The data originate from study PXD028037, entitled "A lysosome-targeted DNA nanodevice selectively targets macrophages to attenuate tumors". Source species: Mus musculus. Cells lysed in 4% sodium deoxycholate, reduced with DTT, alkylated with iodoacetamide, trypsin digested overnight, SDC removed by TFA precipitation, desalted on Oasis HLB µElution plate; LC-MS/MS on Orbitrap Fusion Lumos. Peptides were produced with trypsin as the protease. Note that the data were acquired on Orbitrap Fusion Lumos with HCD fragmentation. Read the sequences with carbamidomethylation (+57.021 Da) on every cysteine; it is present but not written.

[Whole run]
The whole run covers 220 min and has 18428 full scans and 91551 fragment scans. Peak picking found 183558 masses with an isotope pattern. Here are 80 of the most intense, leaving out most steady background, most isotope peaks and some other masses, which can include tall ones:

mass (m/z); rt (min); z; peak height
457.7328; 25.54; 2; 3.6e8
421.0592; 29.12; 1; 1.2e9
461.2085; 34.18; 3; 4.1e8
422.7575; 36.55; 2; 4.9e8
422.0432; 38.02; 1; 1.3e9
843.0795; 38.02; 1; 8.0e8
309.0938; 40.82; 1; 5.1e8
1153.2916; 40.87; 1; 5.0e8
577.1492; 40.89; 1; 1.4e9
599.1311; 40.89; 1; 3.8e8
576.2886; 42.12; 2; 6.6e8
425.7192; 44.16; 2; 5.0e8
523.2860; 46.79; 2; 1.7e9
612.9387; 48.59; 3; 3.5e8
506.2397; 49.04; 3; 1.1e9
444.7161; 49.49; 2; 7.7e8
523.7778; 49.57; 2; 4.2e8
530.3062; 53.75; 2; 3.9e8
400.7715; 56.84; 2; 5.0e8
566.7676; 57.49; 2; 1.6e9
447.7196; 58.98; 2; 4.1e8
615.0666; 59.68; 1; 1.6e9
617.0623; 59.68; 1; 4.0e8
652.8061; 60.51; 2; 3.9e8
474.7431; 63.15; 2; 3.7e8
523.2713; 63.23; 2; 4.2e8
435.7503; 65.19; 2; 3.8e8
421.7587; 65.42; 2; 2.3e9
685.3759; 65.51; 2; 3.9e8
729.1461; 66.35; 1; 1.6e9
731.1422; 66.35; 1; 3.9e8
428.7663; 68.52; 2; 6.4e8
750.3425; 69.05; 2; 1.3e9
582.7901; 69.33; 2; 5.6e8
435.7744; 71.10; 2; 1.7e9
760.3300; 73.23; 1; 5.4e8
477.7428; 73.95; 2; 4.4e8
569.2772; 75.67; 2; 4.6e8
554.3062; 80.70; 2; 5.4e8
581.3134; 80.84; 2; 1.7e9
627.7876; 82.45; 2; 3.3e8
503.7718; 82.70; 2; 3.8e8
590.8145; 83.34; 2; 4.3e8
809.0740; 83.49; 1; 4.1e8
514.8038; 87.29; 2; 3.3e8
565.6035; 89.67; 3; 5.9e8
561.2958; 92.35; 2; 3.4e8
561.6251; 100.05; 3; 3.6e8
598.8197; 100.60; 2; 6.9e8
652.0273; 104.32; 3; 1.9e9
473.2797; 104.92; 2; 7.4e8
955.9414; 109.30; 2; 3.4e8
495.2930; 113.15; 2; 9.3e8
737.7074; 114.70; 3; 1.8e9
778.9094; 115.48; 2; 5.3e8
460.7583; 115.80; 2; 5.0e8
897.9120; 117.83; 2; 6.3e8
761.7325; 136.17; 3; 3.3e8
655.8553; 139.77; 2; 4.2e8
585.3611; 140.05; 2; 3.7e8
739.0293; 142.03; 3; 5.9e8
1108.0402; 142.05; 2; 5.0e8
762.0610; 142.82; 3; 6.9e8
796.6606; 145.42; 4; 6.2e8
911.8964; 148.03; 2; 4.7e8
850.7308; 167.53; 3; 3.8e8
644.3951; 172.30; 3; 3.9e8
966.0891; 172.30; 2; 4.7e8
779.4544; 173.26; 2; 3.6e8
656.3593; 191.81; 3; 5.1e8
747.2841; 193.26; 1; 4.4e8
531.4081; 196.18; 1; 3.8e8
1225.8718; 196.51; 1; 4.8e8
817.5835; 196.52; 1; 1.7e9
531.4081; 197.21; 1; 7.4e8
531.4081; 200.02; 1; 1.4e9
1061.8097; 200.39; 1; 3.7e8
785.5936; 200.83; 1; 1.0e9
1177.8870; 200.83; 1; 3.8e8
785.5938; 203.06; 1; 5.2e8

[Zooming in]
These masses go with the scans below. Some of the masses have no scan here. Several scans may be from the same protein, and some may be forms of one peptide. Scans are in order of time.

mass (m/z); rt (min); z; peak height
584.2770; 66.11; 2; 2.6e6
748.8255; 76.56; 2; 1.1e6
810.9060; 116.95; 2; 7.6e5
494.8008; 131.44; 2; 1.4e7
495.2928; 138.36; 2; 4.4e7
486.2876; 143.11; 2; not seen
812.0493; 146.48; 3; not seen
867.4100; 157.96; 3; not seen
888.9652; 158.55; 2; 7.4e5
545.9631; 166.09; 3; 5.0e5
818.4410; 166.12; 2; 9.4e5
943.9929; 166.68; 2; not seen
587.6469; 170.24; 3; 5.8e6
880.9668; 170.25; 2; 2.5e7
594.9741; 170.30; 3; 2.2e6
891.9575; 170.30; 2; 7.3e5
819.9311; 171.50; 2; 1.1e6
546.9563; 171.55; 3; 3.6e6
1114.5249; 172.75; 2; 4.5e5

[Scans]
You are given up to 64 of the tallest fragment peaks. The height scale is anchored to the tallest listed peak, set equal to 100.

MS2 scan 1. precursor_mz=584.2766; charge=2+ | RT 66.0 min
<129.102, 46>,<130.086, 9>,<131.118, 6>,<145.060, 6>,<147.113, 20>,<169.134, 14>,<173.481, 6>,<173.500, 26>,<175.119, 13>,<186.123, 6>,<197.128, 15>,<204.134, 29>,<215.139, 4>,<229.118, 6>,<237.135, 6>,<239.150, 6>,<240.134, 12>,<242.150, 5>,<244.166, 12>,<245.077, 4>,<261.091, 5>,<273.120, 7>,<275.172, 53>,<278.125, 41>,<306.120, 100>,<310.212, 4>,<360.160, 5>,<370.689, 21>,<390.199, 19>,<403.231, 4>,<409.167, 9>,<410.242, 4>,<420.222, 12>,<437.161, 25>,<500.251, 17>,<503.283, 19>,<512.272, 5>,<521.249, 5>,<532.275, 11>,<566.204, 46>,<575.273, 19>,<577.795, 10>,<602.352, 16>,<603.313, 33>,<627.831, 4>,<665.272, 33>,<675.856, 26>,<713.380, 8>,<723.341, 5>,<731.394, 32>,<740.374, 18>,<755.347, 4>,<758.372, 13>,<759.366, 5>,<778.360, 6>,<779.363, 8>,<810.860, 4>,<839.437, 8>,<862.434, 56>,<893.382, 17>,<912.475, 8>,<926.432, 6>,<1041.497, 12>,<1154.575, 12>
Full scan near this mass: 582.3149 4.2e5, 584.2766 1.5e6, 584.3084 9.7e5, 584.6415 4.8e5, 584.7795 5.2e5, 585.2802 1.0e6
Identified fragments: y1 = 147.113, y2 = 204.134, y3 = 275.172, y4 = 390.199, y5 = 503.283, y6 = 602.352, y7 = 731.394, y8 = 862.434, y9^2+ = 500.251, b3 = 306.120, b4 = 437.161, b5 = 566.204, b6 = 665.272, b7 = 778.360, b8 = 893.382, y1-H2O = 129.102, y1-NH3 = 130.086, y2-H2O = 186.123, y7-H2O = 713.380, a3 = 278.125, a4 = 409.167, p-H2O^2+ = 575.273, EV internal = 229.118, ME internal = 261.091, MEV internal = 360.160
Match: AN(-17.03)HMEVLDAGK (confidence 75%)

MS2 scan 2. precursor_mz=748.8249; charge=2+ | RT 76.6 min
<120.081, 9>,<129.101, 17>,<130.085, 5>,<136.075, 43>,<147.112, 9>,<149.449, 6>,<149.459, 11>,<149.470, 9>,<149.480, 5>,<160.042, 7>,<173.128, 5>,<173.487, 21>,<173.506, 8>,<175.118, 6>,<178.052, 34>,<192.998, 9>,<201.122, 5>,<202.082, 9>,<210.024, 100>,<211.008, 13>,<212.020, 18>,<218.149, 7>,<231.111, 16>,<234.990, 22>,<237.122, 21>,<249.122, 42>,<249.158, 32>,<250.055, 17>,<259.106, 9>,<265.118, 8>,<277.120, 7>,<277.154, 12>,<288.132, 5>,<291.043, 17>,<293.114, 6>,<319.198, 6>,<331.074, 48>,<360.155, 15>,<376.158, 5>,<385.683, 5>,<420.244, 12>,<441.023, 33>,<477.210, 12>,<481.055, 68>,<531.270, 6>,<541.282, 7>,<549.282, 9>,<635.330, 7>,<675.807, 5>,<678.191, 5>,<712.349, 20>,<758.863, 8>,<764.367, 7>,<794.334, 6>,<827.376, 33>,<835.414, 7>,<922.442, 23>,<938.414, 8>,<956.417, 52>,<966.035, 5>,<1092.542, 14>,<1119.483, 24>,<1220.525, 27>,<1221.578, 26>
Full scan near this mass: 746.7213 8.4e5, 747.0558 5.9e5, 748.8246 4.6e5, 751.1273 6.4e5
Identified fragments: y1 = 147.112, y2 = 218.149, y3 = 319.198, y4 = 420.244, y5 = 549.282, y6 = 712.349, y7 = 827.376, y8 = 956.417, y9 = 1119.483, y10 = 1220.525, b2 = 277.120, y1-H2O = 129.101, y1-NH3 = 130.085, y2-NH3 = 201.122, y5-H2O = 531.270, y8-H2O = 938.414, b2-H2O = 259.106, b3-H2O = 360.155, a2 = 249.122, F immonium = 120.081, Y immonium = 136.075
Match: EFTYEDYETTAK (confidence 99%)

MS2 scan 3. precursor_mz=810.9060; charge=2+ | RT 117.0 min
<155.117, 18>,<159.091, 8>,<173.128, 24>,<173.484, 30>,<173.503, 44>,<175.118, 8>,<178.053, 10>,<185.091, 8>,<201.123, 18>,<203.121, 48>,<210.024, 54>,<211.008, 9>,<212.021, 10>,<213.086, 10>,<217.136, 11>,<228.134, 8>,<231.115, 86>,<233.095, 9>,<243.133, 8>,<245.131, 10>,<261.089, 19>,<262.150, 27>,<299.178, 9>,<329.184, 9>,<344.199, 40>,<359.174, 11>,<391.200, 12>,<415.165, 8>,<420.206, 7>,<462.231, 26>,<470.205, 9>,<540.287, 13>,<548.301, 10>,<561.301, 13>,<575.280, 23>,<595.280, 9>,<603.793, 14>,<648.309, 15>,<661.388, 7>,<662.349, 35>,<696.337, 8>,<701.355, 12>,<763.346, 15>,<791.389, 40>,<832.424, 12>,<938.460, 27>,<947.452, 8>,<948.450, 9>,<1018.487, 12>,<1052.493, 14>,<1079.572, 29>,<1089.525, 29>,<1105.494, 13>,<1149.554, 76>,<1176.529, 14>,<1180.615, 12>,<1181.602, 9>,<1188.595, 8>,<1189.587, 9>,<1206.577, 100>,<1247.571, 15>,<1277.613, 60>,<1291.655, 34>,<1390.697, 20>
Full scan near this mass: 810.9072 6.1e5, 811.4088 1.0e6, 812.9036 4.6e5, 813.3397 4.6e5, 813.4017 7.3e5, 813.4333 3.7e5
Identified fragments: y1 = 175.118, y2 = 262.150, y3 = 391.200, y4 = 462.231, y5 = 561.301, y6 = 662.349, y7 = 791.389, y8 = 938.460, y9 = 1052.493, y10 = 1149.554, y10^2+ = 575.280, y11 = 1206.577, y11^2+ = 603.793, y12 = 1277.613, y13 = 1390.697, b2 = 231.115, b3 = 344.199, y11-NH3^2+ = 595.280, a2 = 203.121, TV-CO internal = 173.128, TV internal = 201.123, ML-CO internal = 217.136, ML internal = 245.131, PNF internal = 359.174
Match: VMLAGPNFETVAESR (confidence 99%)

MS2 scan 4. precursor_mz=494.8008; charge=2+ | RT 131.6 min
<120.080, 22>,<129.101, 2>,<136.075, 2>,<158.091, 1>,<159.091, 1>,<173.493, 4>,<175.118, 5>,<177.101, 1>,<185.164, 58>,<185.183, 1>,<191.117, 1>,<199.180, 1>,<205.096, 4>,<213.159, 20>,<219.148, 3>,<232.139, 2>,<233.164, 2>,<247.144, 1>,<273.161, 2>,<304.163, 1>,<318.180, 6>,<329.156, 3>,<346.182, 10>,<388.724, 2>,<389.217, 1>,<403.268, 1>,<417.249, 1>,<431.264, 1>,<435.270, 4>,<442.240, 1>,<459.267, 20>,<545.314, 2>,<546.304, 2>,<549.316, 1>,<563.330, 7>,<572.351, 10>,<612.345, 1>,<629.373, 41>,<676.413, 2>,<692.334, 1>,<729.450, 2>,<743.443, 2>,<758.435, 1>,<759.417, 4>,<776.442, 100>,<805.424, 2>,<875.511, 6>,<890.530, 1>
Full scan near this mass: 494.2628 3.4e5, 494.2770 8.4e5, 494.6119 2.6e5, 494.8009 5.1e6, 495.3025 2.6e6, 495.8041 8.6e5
Identified fragments: y1 = 175.118, y2 = 232.139, y3 = 346.182, y4 = 459.267, y5 = 572.351, y6 = 629.373, y7 = 776.442, y7^2+ = 388.724, y8 = 875.511, b2 = 213.159, b4 = 417.249, y1-NH3 = 158.091, y3-NH3 = 329.156, y4-NH3 = 442.240, y6-NH3 = 612.345, y7-NH3 = 759.417, a2 = 185.164, FG-CO internal = 177.101, FG internal = 205.096, VF-CO internal = 219.148, VF internal = 247.144, VFG internal = 304.163, FGL internal = 318.180, FGLL internal = 431.264, F immonium = 120.080
Match: LVFGLLNGR (confidence 99%)

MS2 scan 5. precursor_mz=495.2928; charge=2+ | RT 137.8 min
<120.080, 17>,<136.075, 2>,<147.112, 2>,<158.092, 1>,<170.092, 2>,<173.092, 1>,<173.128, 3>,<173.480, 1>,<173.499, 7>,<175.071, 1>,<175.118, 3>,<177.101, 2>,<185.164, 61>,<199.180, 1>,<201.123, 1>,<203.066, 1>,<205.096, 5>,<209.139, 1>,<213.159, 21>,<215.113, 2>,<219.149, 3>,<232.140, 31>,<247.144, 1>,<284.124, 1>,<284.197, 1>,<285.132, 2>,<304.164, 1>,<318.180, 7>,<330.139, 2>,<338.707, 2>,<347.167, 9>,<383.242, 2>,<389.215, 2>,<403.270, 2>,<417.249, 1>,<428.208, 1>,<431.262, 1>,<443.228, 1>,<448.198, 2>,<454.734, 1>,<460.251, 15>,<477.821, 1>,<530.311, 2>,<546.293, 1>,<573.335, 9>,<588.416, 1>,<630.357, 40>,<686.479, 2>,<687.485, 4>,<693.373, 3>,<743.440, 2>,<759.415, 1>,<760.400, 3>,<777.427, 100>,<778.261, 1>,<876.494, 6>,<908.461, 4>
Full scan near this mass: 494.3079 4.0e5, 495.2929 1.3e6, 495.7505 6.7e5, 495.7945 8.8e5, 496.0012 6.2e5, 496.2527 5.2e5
Against scan 4, this peptide measures about 0.98 Da heavier. Recurring here: scan 4's b2, b4, y1 and y2. Shifted by that mass: that scan's y3 to 347.167, y4 to 460.251, y5 to 573.335, y6 to 630.357, y7 to 777.427.
Identified fragments: y1 = 175.118, y2 = 232.140, y3 = 347.167, y4 = 460.251, y5 = 573.335, y6 = 630.357, y7 = 777.427, y7^2+ = 389.215, y8 = 876.494, b2 = 213.159, b4 = 417.249, y1-NH3 = 158.092, y2-NH3 = 215.113, y3-NH3 = 330.139, y4-NH3 = 443.228, y7-NH3 = 760.400, a2 = 185.164, FG-CO internal = 177.101, FG internal = 205.096, VF-CO internal = 219.149, VF internal = 247.144, GLL internal = 284.197, VFG internal = 304.164, FGL internal = 318.180, FGLL internal = 431.262, F immonium = 120.080
Match: LVFGLLN(+0.98)GR (confidence 99%)

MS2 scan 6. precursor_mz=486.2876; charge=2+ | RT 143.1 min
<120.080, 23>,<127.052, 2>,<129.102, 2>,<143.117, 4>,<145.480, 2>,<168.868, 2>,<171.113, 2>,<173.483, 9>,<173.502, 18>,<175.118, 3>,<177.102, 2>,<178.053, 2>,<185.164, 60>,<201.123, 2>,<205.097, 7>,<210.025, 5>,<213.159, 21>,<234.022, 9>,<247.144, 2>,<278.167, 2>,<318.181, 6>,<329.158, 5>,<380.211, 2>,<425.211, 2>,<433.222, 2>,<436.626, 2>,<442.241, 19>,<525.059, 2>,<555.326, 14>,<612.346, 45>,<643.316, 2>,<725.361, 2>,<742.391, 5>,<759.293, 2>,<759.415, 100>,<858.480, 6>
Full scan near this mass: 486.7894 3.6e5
Relative to scan 4, the neutral mass is about 17.03 Da lighter. Shared peaks include scan 4's b2 and y1. Shifted by that mass: scan 4's y3 to 329.158, y4 to 442.241, y5 to 555.326, y6 to 612.346, y7 to 759.415.
Identified fragments: y1 = 175.118, y3 = 329.158, y4 = 442.241, y5 = 555.326, y5^2+ = 278.167, y6 = 612.346, y7 = 759.415, y7^2+ = 380.211, y8 = 858.480, b2 = 213.159, y4-NH3 = 425.211, y7-NH3 = 742.391, a2 = 185.164, GL-CO internal = 143.117, GL internal = 171.113, FG-CO internal = 177.102, FG internal = 205.097, VF internal = 247.144, FGL internal = 318.181, F immonium = 120.080
Match: LVFGLLN(-17.03)GR (confidence 70%)

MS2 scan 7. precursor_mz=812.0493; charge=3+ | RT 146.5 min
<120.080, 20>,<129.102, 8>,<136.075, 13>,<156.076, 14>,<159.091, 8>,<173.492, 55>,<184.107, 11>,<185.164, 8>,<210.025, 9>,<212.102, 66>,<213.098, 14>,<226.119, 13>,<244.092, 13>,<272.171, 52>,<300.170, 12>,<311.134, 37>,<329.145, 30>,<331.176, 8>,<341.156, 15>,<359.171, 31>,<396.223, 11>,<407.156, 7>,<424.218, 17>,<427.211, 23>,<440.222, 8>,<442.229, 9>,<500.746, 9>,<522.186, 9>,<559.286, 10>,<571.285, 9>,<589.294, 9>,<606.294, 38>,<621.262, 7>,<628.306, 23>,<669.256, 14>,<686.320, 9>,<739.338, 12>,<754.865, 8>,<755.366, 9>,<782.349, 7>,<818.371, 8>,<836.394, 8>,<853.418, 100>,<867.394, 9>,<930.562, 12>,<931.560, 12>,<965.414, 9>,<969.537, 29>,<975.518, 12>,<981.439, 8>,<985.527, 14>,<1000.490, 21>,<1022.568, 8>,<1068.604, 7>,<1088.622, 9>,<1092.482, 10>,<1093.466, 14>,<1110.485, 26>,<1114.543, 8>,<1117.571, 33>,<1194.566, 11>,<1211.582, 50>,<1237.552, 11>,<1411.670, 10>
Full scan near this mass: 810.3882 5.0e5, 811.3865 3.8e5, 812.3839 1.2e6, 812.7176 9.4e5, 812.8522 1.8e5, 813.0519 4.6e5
Identified fragments: y1 = 156.076, y2 = 213.098, y3 = 341.156, y4 = 440.222, y6 = 628.306, y8 = 853.418, y8^2+ = 427.211, y9 = 1000.490, y9^2+ = 500.746, y10 = 1114.543, y11 = 1211.582, y11^2+ = 606.294, b3 = 329.145, b4 = 442.229, b5 = 589.294, b7 = 867.394, b8 = 981.439, b9 = 1110.485, y4-NH3^2+ = 212.102, y7-NH3 = 739.338, y8-NH3 = 836.394, y11-NH3 = 1194.566, b3-H2O = 311.134, b4-H2O = 424.218, b5-H2O = 571.285, b6-H2O = 686.320, b9-H2O = 1092.482, b9-NH3 = 1093.466, PQ internal = 226.119, NE internal = 244.092, PNF internal = 359.171, YNE internal = 407.156, DYNE internal = 522.186, F immonium = 120.080, Y immonium = 136.075
Match: EAQIFDYNEIPNFPQSTVQGH (confidence 99%)

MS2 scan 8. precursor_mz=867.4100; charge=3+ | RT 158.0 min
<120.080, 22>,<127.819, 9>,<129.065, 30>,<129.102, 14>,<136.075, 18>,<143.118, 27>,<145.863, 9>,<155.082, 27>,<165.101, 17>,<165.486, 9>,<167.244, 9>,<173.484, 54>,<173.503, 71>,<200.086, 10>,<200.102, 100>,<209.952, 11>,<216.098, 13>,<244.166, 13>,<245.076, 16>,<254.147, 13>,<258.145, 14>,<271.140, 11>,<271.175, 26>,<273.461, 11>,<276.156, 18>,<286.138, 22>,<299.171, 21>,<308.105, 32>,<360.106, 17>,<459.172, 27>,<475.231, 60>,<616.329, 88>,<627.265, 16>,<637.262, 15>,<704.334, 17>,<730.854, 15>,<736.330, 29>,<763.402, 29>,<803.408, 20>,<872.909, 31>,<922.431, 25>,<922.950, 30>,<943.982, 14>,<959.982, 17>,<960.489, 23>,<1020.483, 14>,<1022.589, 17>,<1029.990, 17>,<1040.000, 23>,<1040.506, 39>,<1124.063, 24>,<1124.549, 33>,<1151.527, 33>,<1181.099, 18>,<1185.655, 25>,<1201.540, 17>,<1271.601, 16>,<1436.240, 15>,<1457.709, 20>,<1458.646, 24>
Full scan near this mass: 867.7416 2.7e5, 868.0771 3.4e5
Identified fragments: y2 = 276.156, y5 = 616.329, y6 = 763.402, y10 = 1271.601, y15^2+ = 872.909, y16^2+ = 922.431, y20^2+ = 1151.527, b2 = 129.065, b3 = 200.102, b4 = 299.171, b15 = 1458.646, y1-H2O = 129.102, y2-H2O = 258.145, y9-H2O = 1124.549, y18-H2O^2+ = 1020.483, a4 = 271.175, AVD internal = 286.138, DED internal = 360.106, VDED internal = 459.172, F immonium = 120.080
Match: GAAVDEDVVTSVADEMTFFPKDEK (confidence 90%)

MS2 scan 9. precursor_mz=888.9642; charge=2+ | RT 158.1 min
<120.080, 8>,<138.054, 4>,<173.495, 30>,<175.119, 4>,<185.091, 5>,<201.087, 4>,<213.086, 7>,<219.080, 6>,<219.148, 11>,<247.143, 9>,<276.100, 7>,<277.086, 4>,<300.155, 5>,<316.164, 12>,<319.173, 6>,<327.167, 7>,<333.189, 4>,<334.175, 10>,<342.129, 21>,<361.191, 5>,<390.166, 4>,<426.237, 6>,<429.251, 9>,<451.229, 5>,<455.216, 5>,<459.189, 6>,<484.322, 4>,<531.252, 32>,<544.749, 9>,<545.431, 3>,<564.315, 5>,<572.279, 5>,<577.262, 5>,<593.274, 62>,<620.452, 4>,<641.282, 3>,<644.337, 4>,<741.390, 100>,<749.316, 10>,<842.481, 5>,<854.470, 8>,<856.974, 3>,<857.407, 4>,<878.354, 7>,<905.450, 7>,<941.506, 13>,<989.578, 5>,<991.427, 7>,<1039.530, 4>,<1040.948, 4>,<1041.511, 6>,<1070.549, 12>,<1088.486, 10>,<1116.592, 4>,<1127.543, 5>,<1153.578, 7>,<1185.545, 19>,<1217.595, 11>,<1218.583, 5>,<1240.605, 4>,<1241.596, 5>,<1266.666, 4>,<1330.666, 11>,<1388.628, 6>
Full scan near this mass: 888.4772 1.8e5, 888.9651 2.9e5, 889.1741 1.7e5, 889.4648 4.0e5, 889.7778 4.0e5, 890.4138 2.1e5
Identified fragments: y3 = 319.173, y5 = 531.252, y6 = 644.337, y7 = 741.390, y8 = 854.470, y9 = 941.506, y10 = 1070.549, y11 = 1217.595, y12 = 1330.666, b2 = 247.143, b3 = 334.175, y11-CH4SO = 1153.578, y12-CH4SO = 1266.666, b3-H2O = 316.164, b4-H2O = 429.251, b8-H2O = 905.450, a2 = 219.148, PD-CO internal = 185.091, PD internal = 213.086, M(+15.99)E internal = 277.086, F immonium = 120.080
Match: FVSILM(+15.99)ESIPLPDRGS (confidence 99%)

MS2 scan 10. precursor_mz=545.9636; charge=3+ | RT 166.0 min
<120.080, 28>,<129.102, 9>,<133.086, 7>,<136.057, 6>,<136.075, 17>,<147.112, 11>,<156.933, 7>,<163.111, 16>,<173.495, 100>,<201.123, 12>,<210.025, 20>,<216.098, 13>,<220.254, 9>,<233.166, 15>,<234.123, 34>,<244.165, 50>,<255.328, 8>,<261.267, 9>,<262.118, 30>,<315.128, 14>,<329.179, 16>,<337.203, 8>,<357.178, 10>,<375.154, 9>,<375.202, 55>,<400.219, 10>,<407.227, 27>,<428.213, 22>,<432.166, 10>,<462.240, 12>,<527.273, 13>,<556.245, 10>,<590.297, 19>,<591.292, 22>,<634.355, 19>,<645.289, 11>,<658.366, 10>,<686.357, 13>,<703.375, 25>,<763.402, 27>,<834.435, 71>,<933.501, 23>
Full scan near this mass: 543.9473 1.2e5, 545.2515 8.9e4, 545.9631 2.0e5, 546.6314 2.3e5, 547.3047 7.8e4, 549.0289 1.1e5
Identified fragments: y1 = 147.112, y2 = 244.165, y3 = 407.227, y5 = 634.355, y6 = 763.402, y7 = 834.435, y8 = 933.501, b2 = 262.118, b3 = 375.202, b4 = 462.240, b5 = 590.297, b6 = 703.375, y1-H2O = 129.102, b6-NH3 = 686.357, a2 = 234.123, IS internal = 201.123, SQ internal = 216.098, AEN internal = 315.128, ISQ internal = 329.179, ENL internal = 357.178, AENL internal = 428.213, F immonium = 120.080, Y immonium = 136.075
Match: NFISQIVAENLYPK (confidence 99%)

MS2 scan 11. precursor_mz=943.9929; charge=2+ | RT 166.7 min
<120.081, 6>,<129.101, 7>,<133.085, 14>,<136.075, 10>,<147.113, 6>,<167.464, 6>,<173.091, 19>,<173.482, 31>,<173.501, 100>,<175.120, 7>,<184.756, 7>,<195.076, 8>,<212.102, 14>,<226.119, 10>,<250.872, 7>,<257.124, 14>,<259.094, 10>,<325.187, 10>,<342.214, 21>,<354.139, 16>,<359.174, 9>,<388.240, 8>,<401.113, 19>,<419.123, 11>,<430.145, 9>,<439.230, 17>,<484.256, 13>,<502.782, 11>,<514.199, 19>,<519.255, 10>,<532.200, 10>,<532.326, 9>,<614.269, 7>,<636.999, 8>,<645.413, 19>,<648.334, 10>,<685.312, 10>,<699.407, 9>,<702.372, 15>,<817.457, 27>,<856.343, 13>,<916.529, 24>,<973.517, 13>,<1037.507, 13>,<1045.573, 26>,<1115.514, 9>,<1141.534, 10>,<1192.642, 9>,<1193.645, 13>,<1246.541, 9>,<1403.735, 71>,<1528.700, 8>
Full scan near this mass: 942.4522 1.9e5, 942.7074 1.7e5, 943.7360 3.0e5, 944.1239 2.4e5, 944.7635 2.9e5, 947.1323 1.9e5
Identified fragments: y1 = 175.120, y4 = 532.326, y5 = 645.413, y7 = 817.457, y8 = 916.529, y9 = 1045.573, y10 = 1192.642, y12 = 1403.735, y12^2+ = 702.372, b4 = 257.124, b6 = 484.256, LNP internal = 325.187, PNF internal = 359.174, LNPN internal = 439.230, F immonium = 120.081, y10 isotope = 1193.645
Match: AAGGLNPNFEVGDIMLIR (confidence 99%)

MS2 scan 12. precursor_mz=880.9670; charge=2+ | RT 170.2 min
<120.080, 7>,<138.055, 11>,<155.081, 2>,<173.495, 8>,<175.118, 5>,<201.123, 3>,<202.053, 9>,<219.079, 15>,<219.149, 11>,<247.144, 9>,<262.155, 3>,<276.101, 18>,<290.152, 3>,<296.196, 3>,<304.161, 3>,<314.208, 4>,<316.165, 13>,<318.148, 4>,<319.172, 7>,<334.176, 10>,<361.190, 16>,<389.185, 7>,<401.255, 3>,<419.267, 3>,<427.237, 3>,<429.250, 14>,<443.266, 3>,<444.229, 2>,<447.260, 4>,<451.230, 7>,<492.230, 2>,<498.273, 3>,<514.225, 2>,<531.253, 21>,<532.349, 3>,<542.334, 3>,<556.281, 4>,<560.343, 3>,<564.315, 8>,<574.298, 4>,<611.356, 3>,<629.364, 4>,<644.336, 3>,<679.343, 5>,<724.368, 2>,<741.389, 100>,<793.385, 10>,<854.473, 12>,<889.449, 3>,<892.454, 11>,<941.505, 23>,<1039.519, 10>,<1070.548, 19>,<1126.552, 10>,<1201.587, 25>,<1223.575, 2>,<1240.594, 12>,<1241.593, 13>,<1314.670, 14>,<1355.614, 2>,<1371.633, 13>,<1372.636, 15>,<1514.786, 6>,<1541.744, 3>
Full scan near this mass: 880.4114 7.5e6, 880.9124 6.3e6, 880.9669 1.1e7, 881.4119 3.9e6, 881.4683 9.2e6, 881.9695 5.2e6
Against scan 9, the neutral mass is about 15.99 Da lighter. The peaks in common include scan 9's b3, y3, y5, y6, y7, y8, y9 and y10. Moved by the same mass: that scan's y11 to 1201.587, y12 to 1314.670.
Identified fragments: y3 = 319.172, y5 = 531.253, y6 = 644.336, y7 = 741.389, y8 = 854.473, y9 = 941.505, y10 = 1070.548, y11 = 1201.587, y12 = 1314.670, y14 = 1514.786, b2 = 247.144, b3 = 334.176, b4 = 447.260, b5 = 560.343, y5-NH3 = 514.225, y7-NH3 = 724.368, b3-H2O = 316.165, b4-H2O = 429.250, b5-H2O = 542.334, b8-H2O = 889.449, a2 = 219.149, a4 = 419.267, a5 = 532.349, SI internal = 201.123, SIL-H2O internal = 296.196, SIL internal = 314.208, F immonium = 120.080
Match: FVSILMESIPLPDRGS (confidence 99%)

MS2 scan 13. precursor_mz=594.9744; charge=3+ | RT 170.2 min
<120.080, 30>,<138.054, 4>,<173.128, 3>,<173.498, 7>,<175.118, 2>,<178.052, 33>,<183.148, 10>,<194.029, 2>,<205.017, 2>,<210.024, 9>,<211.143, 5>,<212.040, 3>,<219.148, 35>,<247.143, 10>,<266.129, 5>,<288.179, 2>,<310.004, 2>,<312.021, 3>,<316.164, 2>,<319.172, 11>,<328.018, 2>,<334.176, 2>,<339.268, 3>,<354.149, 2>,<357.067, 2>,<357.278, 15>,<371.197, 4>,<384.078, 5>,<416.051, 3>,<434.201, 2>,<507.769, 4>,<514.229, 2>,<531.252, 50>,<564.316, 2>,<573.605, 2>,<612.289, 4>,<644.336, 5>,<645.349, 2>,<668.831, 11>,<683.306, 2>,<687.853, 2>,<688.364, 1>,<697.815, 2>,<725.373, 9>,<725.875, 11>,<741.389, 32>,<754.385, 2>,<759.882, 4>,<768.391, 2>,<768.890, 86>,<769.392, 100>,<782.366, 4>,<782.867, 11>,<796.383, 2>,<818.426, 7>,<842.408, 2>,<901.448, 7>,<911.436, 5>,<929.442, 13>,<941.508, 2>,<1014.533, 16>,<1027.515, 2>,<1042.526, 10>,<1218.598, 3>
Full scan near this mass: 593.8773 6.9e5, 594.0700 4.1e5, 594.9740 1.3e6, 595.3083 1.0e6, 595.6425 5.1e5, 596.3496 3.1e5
Against scan 12, the neutral mass is about 21.98 Da heavier. The peaks in common include that scan's b2, b3, y3, y5, y6, y7 and y9.
Identified fragments: y3 = 319.172, y4 = 434.201, y5 = 531.252, y5^2+ = 266.129, y6 = 644.336, y7 = 741.389, y7^2+ = 371.197, y9 = 941.508, y11^2+ = 612.289, y12^2+ = 668.831, y13^2+ = 725.373, y14^2+ = 768.890, y15^2+ = 818.426, b2 = 247.143, b3 = 334.176, b7 = 842.408, b8 = 929.442, b9 = 1042.526, y5-NH3 = 514.229, y14-H2O^2+ = 759.882, b3-H2O = 316.164, b8-H2O = 911.436, a2 = 219.148, a8 = 901.448, a9 = 1014.533, IP-CO internal = 183.148, IP internal = 211.143, F immonium = 120.080, y13^2+ isotope = 725.875, y14^2+ isotope = 769.392
Match: FVSILMESIPLPDRGS and a sodium ion in place of a proton (+21.982 Da), position not fixed by the fragments (confidence 90%)

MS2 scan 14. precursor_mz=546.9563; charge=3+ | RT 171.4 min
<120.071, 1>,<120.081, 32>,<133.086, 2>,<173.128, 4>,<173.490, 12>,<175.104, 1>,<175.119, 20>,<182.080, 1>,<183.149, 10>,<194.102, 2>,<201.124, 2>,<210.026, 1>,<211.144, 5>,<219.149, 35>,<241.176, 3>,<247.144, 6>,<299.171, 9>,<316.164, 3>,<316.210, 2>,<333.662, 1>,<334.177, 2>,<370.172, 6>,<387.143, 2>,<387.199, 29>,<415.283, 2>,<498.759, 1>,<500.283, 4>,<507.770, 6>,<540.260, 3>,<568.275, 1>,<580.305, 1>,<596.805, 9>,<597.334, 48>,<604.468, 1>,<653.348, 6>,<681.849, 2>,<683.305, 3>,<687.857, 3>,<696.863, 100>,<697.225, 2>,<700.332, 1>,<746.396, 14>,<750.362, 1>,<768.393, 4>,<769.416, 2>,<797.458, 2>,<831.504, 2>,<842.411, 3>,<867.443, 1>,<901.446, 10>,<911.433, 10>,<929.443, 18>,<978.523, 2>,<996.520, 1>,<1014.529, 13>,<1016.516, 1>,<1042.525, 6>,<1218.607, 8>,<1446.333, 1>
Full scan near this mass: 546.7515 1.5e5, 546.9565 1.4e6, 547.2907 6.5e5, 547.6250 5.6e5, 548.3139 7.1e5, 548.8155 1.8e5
Against scan 13, the neutral mass is about 144.05 Da lighter. Recurring here: scan 13's b2, b3, b7, b8 and b9. Moved by the same mass, divided by the ion's charge: that scan's y3 to 175.119 (y1 here), y5 to 387.199 (y3 here), y5^2+ to 194.102 (y3^2+ here), y6 to 500.283 (y4 here), y7 to 597.334 (y5 here).
Identified fragments: y1 = 175.119, y3 = 387.199, y3^2+ = 194.102, y4 = 500.283, y5 = 597.334, y5^2+ = 299.171, y7 = 797.458, y9^2+ = 540.260, y10^2+ = 596.805, y11^2+ = 653.348, y12^2+ = 696.863, y13^2+ = 746.396, b2 = 247.144, b3 = 334.177, b7 = 842.411, b8 = 929.443, b9 = 1042.525, y3-NH3 = 370.172, y5-NH3 = 580.305, y12-H2O^2+ = 687.857, b3-H2O = 316.164, b8-H2O = 911.433, a2 = 219.149, a8 = 901.446, a9 = 1014.529, SI-CO internal = 173.128, IP-CO internal = 183.149, SI internal = 201.124, IP internal = 211.144, F immonium = 120.081
Match: FVSILMESIPLPDR and a sodium ion in place of a proton (+21.982 Da), position not fixed by the fragments (confidence 90%)

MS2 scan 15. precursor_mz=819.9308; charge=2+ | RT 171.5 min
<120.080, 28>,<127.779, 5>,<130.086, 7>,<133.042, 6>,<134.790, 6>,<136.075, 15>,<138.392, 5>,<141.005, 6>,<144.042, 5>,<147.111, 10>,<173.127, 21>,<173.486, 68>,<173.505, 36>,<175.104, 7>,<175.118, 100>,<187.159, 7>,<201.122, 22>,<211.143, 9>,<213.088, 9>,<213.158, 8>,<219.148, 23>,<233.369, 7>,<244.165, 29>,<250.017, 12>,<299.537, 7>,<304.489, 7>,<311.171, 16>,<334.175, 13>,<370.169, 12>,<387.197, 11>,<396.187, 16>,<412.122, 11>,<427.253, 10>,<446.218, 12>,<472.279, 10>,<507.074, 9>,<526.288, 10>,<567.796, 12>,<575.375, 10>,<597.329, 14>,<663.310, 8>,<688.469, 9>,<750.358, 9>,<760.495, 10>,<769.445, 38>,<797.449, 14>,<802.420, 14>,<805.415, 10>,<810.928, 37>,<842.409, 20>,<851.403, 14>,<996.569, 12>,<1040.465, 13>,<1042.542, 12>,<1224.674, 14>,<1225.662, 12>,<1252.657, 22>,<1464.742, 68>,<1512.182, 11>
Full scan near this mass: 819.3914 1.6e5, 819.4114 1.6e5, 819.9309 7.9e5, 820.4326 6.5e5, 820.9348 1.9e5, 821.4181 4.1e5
Same neutral mass and time as scan 14, whose b3, b7, b9, y3, y5 and y7 recur. So this is probably the same peptide, though this scan can't settle it alone.
Identified fragments: -
Match: unknown

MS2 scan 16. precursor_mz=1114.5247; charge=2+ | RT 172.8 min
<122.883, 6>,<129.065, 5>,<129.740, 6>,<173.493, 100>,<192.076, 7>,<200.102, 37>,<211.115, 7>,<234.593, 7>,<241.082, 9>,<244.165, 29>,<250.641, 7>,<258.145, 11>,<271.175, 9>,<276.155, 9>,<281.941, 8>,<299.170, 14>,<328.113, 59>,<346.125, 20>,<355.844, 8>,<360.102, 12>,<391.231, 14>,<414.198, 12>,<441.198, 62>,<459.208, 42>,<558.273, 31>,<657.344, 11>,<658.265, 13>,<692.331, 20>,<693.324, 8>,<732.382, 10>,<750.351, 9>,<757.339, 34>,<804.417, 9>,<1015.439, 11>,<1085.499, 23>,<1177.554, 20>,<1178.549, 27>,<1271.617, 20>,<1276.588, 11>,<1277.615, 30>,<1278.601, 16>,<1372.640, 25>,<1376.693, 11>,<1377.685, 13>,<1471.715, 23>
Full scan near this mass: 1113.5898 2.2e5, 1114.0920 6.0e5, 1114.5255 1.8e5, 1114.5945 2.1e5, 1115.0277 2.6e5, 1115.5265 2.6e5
Relative to scan 8, this peptide measures about 372.17 Da lighter. The peaks in common include scan 8's b2, b3 and b4. Moved by the same mass: that scan's y6 to 391.231 (y3 here).
Identified fragments: y2 = 244.165, y3 = 391.231, y9 = 1085.499, y11 = 1271.617, y12 = 1372.640, y13 = 1471.715, b2 = 129.065, b3 = 200.102, b4 = 299.170, b5 = 414.198, b7 = 658.265, b8 = 757.339, a4 = 271.175, SVA internal = 258.145, DED internal = 360.102
Match: GAAVDEDVVTSVADEMTFFPK (confidence 99%)

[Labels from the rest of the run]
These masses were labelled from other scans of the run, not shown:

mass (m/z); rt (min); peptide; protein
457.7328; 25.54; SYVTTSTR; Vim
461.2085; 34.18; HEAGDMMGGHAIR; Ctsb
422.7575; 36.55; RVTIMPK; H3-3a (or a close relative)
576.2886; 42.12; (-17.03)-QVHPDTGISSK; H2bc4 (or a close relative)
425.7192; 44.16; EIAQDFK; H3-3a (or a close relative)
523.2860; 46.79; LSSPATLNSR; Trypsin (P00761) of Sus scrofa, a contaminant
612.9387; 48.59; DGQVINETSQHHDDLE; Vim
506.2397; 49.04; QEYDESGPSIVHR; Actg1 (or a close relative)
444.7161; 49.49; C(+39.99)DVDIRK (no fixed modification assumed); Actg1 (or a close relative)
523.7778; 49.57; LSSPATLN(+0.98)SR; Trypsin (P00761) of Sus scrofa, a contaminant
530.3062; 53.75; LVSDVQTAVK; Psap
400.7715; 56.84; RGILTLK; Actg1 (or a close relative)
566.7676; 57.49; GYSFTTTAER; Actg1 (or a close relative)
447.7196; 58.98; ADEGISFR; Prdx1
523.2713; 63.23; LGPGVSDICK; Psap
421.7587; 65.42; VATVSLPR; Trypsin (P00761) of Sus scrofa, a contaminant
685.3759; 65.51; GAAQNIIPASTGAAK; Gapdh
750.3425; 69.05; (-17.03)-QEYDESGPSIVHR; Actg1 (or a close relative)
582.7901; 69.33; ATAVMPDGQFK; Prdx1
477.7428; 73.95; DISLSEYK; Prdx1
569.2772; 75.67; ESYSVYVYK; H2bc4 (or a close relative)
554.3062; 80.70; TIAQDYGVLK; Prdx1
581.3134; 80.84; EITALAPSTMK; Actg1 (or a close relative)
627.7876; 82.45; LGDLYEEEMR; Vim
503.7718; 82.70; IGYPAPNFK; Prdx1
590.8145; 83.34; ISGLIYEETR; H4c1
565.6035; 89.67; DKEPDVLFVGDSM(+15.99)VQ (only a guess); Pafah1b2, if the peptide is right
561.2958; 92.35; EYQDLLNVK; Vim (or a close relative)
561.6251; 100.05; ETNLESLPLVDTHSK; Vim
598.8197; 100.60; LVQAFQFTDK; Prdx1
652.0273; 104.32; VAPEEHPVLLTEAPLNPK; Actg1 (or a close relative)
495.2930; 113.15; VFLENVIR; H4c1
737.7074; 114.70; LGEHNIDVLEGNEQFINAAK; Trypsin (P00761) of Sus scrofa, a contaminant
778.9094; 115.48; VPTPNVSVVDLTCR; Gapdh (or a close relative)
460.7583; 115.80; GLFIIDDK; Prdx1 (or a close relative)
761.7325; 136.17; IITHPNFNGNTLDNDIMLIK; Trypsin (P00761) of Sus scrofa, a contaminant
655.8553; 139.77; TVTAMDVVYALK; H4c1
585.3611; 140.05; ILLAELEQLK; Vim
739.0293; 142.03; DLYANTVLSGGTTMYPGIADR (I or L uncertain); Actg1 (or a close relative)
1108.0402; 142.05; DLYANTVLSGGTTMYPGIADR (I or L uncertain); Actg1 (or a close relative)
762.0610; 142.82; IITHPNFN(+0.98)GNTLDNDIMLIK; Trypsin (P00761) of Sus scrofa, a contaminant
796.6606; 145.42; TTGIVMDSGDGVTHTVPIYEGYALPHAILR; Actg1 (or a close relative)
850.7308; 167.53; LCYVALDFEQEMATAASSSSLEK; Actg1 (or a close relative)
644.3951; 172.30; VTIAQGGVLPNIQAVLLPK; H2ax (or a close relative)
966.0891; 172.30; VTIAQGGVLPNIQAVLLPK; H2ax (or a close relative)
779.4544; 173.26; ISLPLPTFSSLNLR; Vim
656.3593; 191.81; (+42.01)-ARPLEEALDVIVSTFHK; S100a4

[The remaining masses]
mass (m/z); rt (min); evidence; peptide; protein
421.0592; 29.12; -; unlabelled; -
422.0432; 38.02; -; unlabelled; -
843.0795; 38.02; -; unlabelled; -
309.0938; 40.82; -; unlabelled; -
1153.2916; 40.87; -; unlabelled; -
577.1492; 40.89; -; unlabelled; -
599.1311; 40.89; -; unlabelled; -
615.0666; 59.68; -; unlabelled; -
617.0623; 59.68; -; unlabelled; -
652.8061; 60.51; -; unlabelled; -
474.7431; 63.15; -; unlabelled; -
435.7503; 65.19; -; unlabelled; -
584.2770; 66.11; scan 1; AN(-17.03)HMEVLDAGK (uncertain); Pnp, if the peptide is right
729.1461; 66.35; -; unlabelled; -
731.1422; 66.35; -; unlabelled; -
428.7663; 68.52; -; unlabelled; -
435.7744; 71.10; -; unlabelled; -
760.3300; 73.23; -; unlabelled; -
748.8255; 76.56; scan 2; EFTYEDYETTAK; Pnp
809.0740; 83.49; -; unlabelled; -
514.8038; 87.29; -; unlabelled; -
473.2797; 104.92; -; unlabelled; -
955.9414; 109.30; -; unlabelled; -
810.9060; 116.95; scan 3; VMLAGPNFETVAESR; Pnp
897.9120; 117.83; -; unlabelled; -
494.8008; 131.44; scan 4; LVFGLLNGR; Pnp
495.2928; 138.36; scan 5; LVFGLLN(+0.98)GR; Pnp
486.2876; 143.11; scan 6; LVFGLLN(-17.03)GR (uncertain); Pnp, if the peptide is right
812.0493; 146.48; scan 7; EAQIFDYNEIPNFPQSTVQGH; Pnp
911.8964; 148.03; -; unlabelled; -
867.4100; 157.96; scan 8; GAAVDEDVVTSVADEMTFFPKDEK; Tor1b
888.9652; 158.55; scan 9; FVSILM(+15.99)ESIPLPDRGS; Pnp
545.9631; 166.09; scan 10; NFISQIVAENLYPK; Tor1b
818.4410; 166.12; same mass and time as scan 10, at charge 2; NFISQIVAENLYPK; Tor1b
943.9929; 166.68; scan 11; AAGGLNPNFEVGDIMLIR; Pnp
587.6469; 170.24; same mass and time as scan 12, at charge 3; FVSILMESIPLPDRGS; Pnp
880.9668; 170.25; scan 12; FVSILMESIPLPDRGS; Pnp
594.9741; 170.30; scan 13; FVSILMESIPLPDRGS with a sodium ion in place of a proton (+21.982 Da) (unlocalised); Pnp
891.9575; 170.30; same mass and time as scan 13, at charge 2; FVSILMESIPLPDRGS + a sodium ion in place of a proton (+21.982 Da) (site open); Pnp
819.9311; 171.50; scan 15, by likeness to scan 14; FVSILMESIPLPDR plus a sodium ion in place of a proton (+21.982 Da), site not determined; Pnp
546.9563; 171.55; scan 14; FVSILMESIPLPDR with a sodium ion in place of a proton (+21.982 Da); the site is not settled; Pnp
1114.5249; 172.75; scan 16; GAAVDEDVVTSVADEMTFFPK; Tor1b
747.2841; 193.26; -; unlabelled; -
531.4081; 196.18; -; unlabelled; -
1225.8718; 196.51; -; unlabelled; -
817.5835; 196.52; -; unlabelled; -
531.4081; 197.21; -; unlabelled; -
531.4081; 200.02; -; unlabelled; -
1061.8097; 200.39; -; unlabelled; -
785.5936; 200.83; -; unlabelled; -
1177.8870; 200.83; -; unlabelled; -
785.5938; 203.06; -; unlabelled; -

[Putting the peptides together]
- Scans 2, 3, 4, 5, 7, 9, 11, 12, 13 and 14: 7 peptides of Purine nucleoside phosphorylase (Pnp, P23492). These scans cover residues 4-15, 44-64, 68-76, 116-133, 193-207 and 274-289 of its 289 residues. Scans 1 and 6 may belong here too.
- Scans 8, 10 and 16: 3 peptides of Torsin-1B (Tor1b, Q9ER41). These scans cover residues 116-129 and 296-319 of its 336 residues.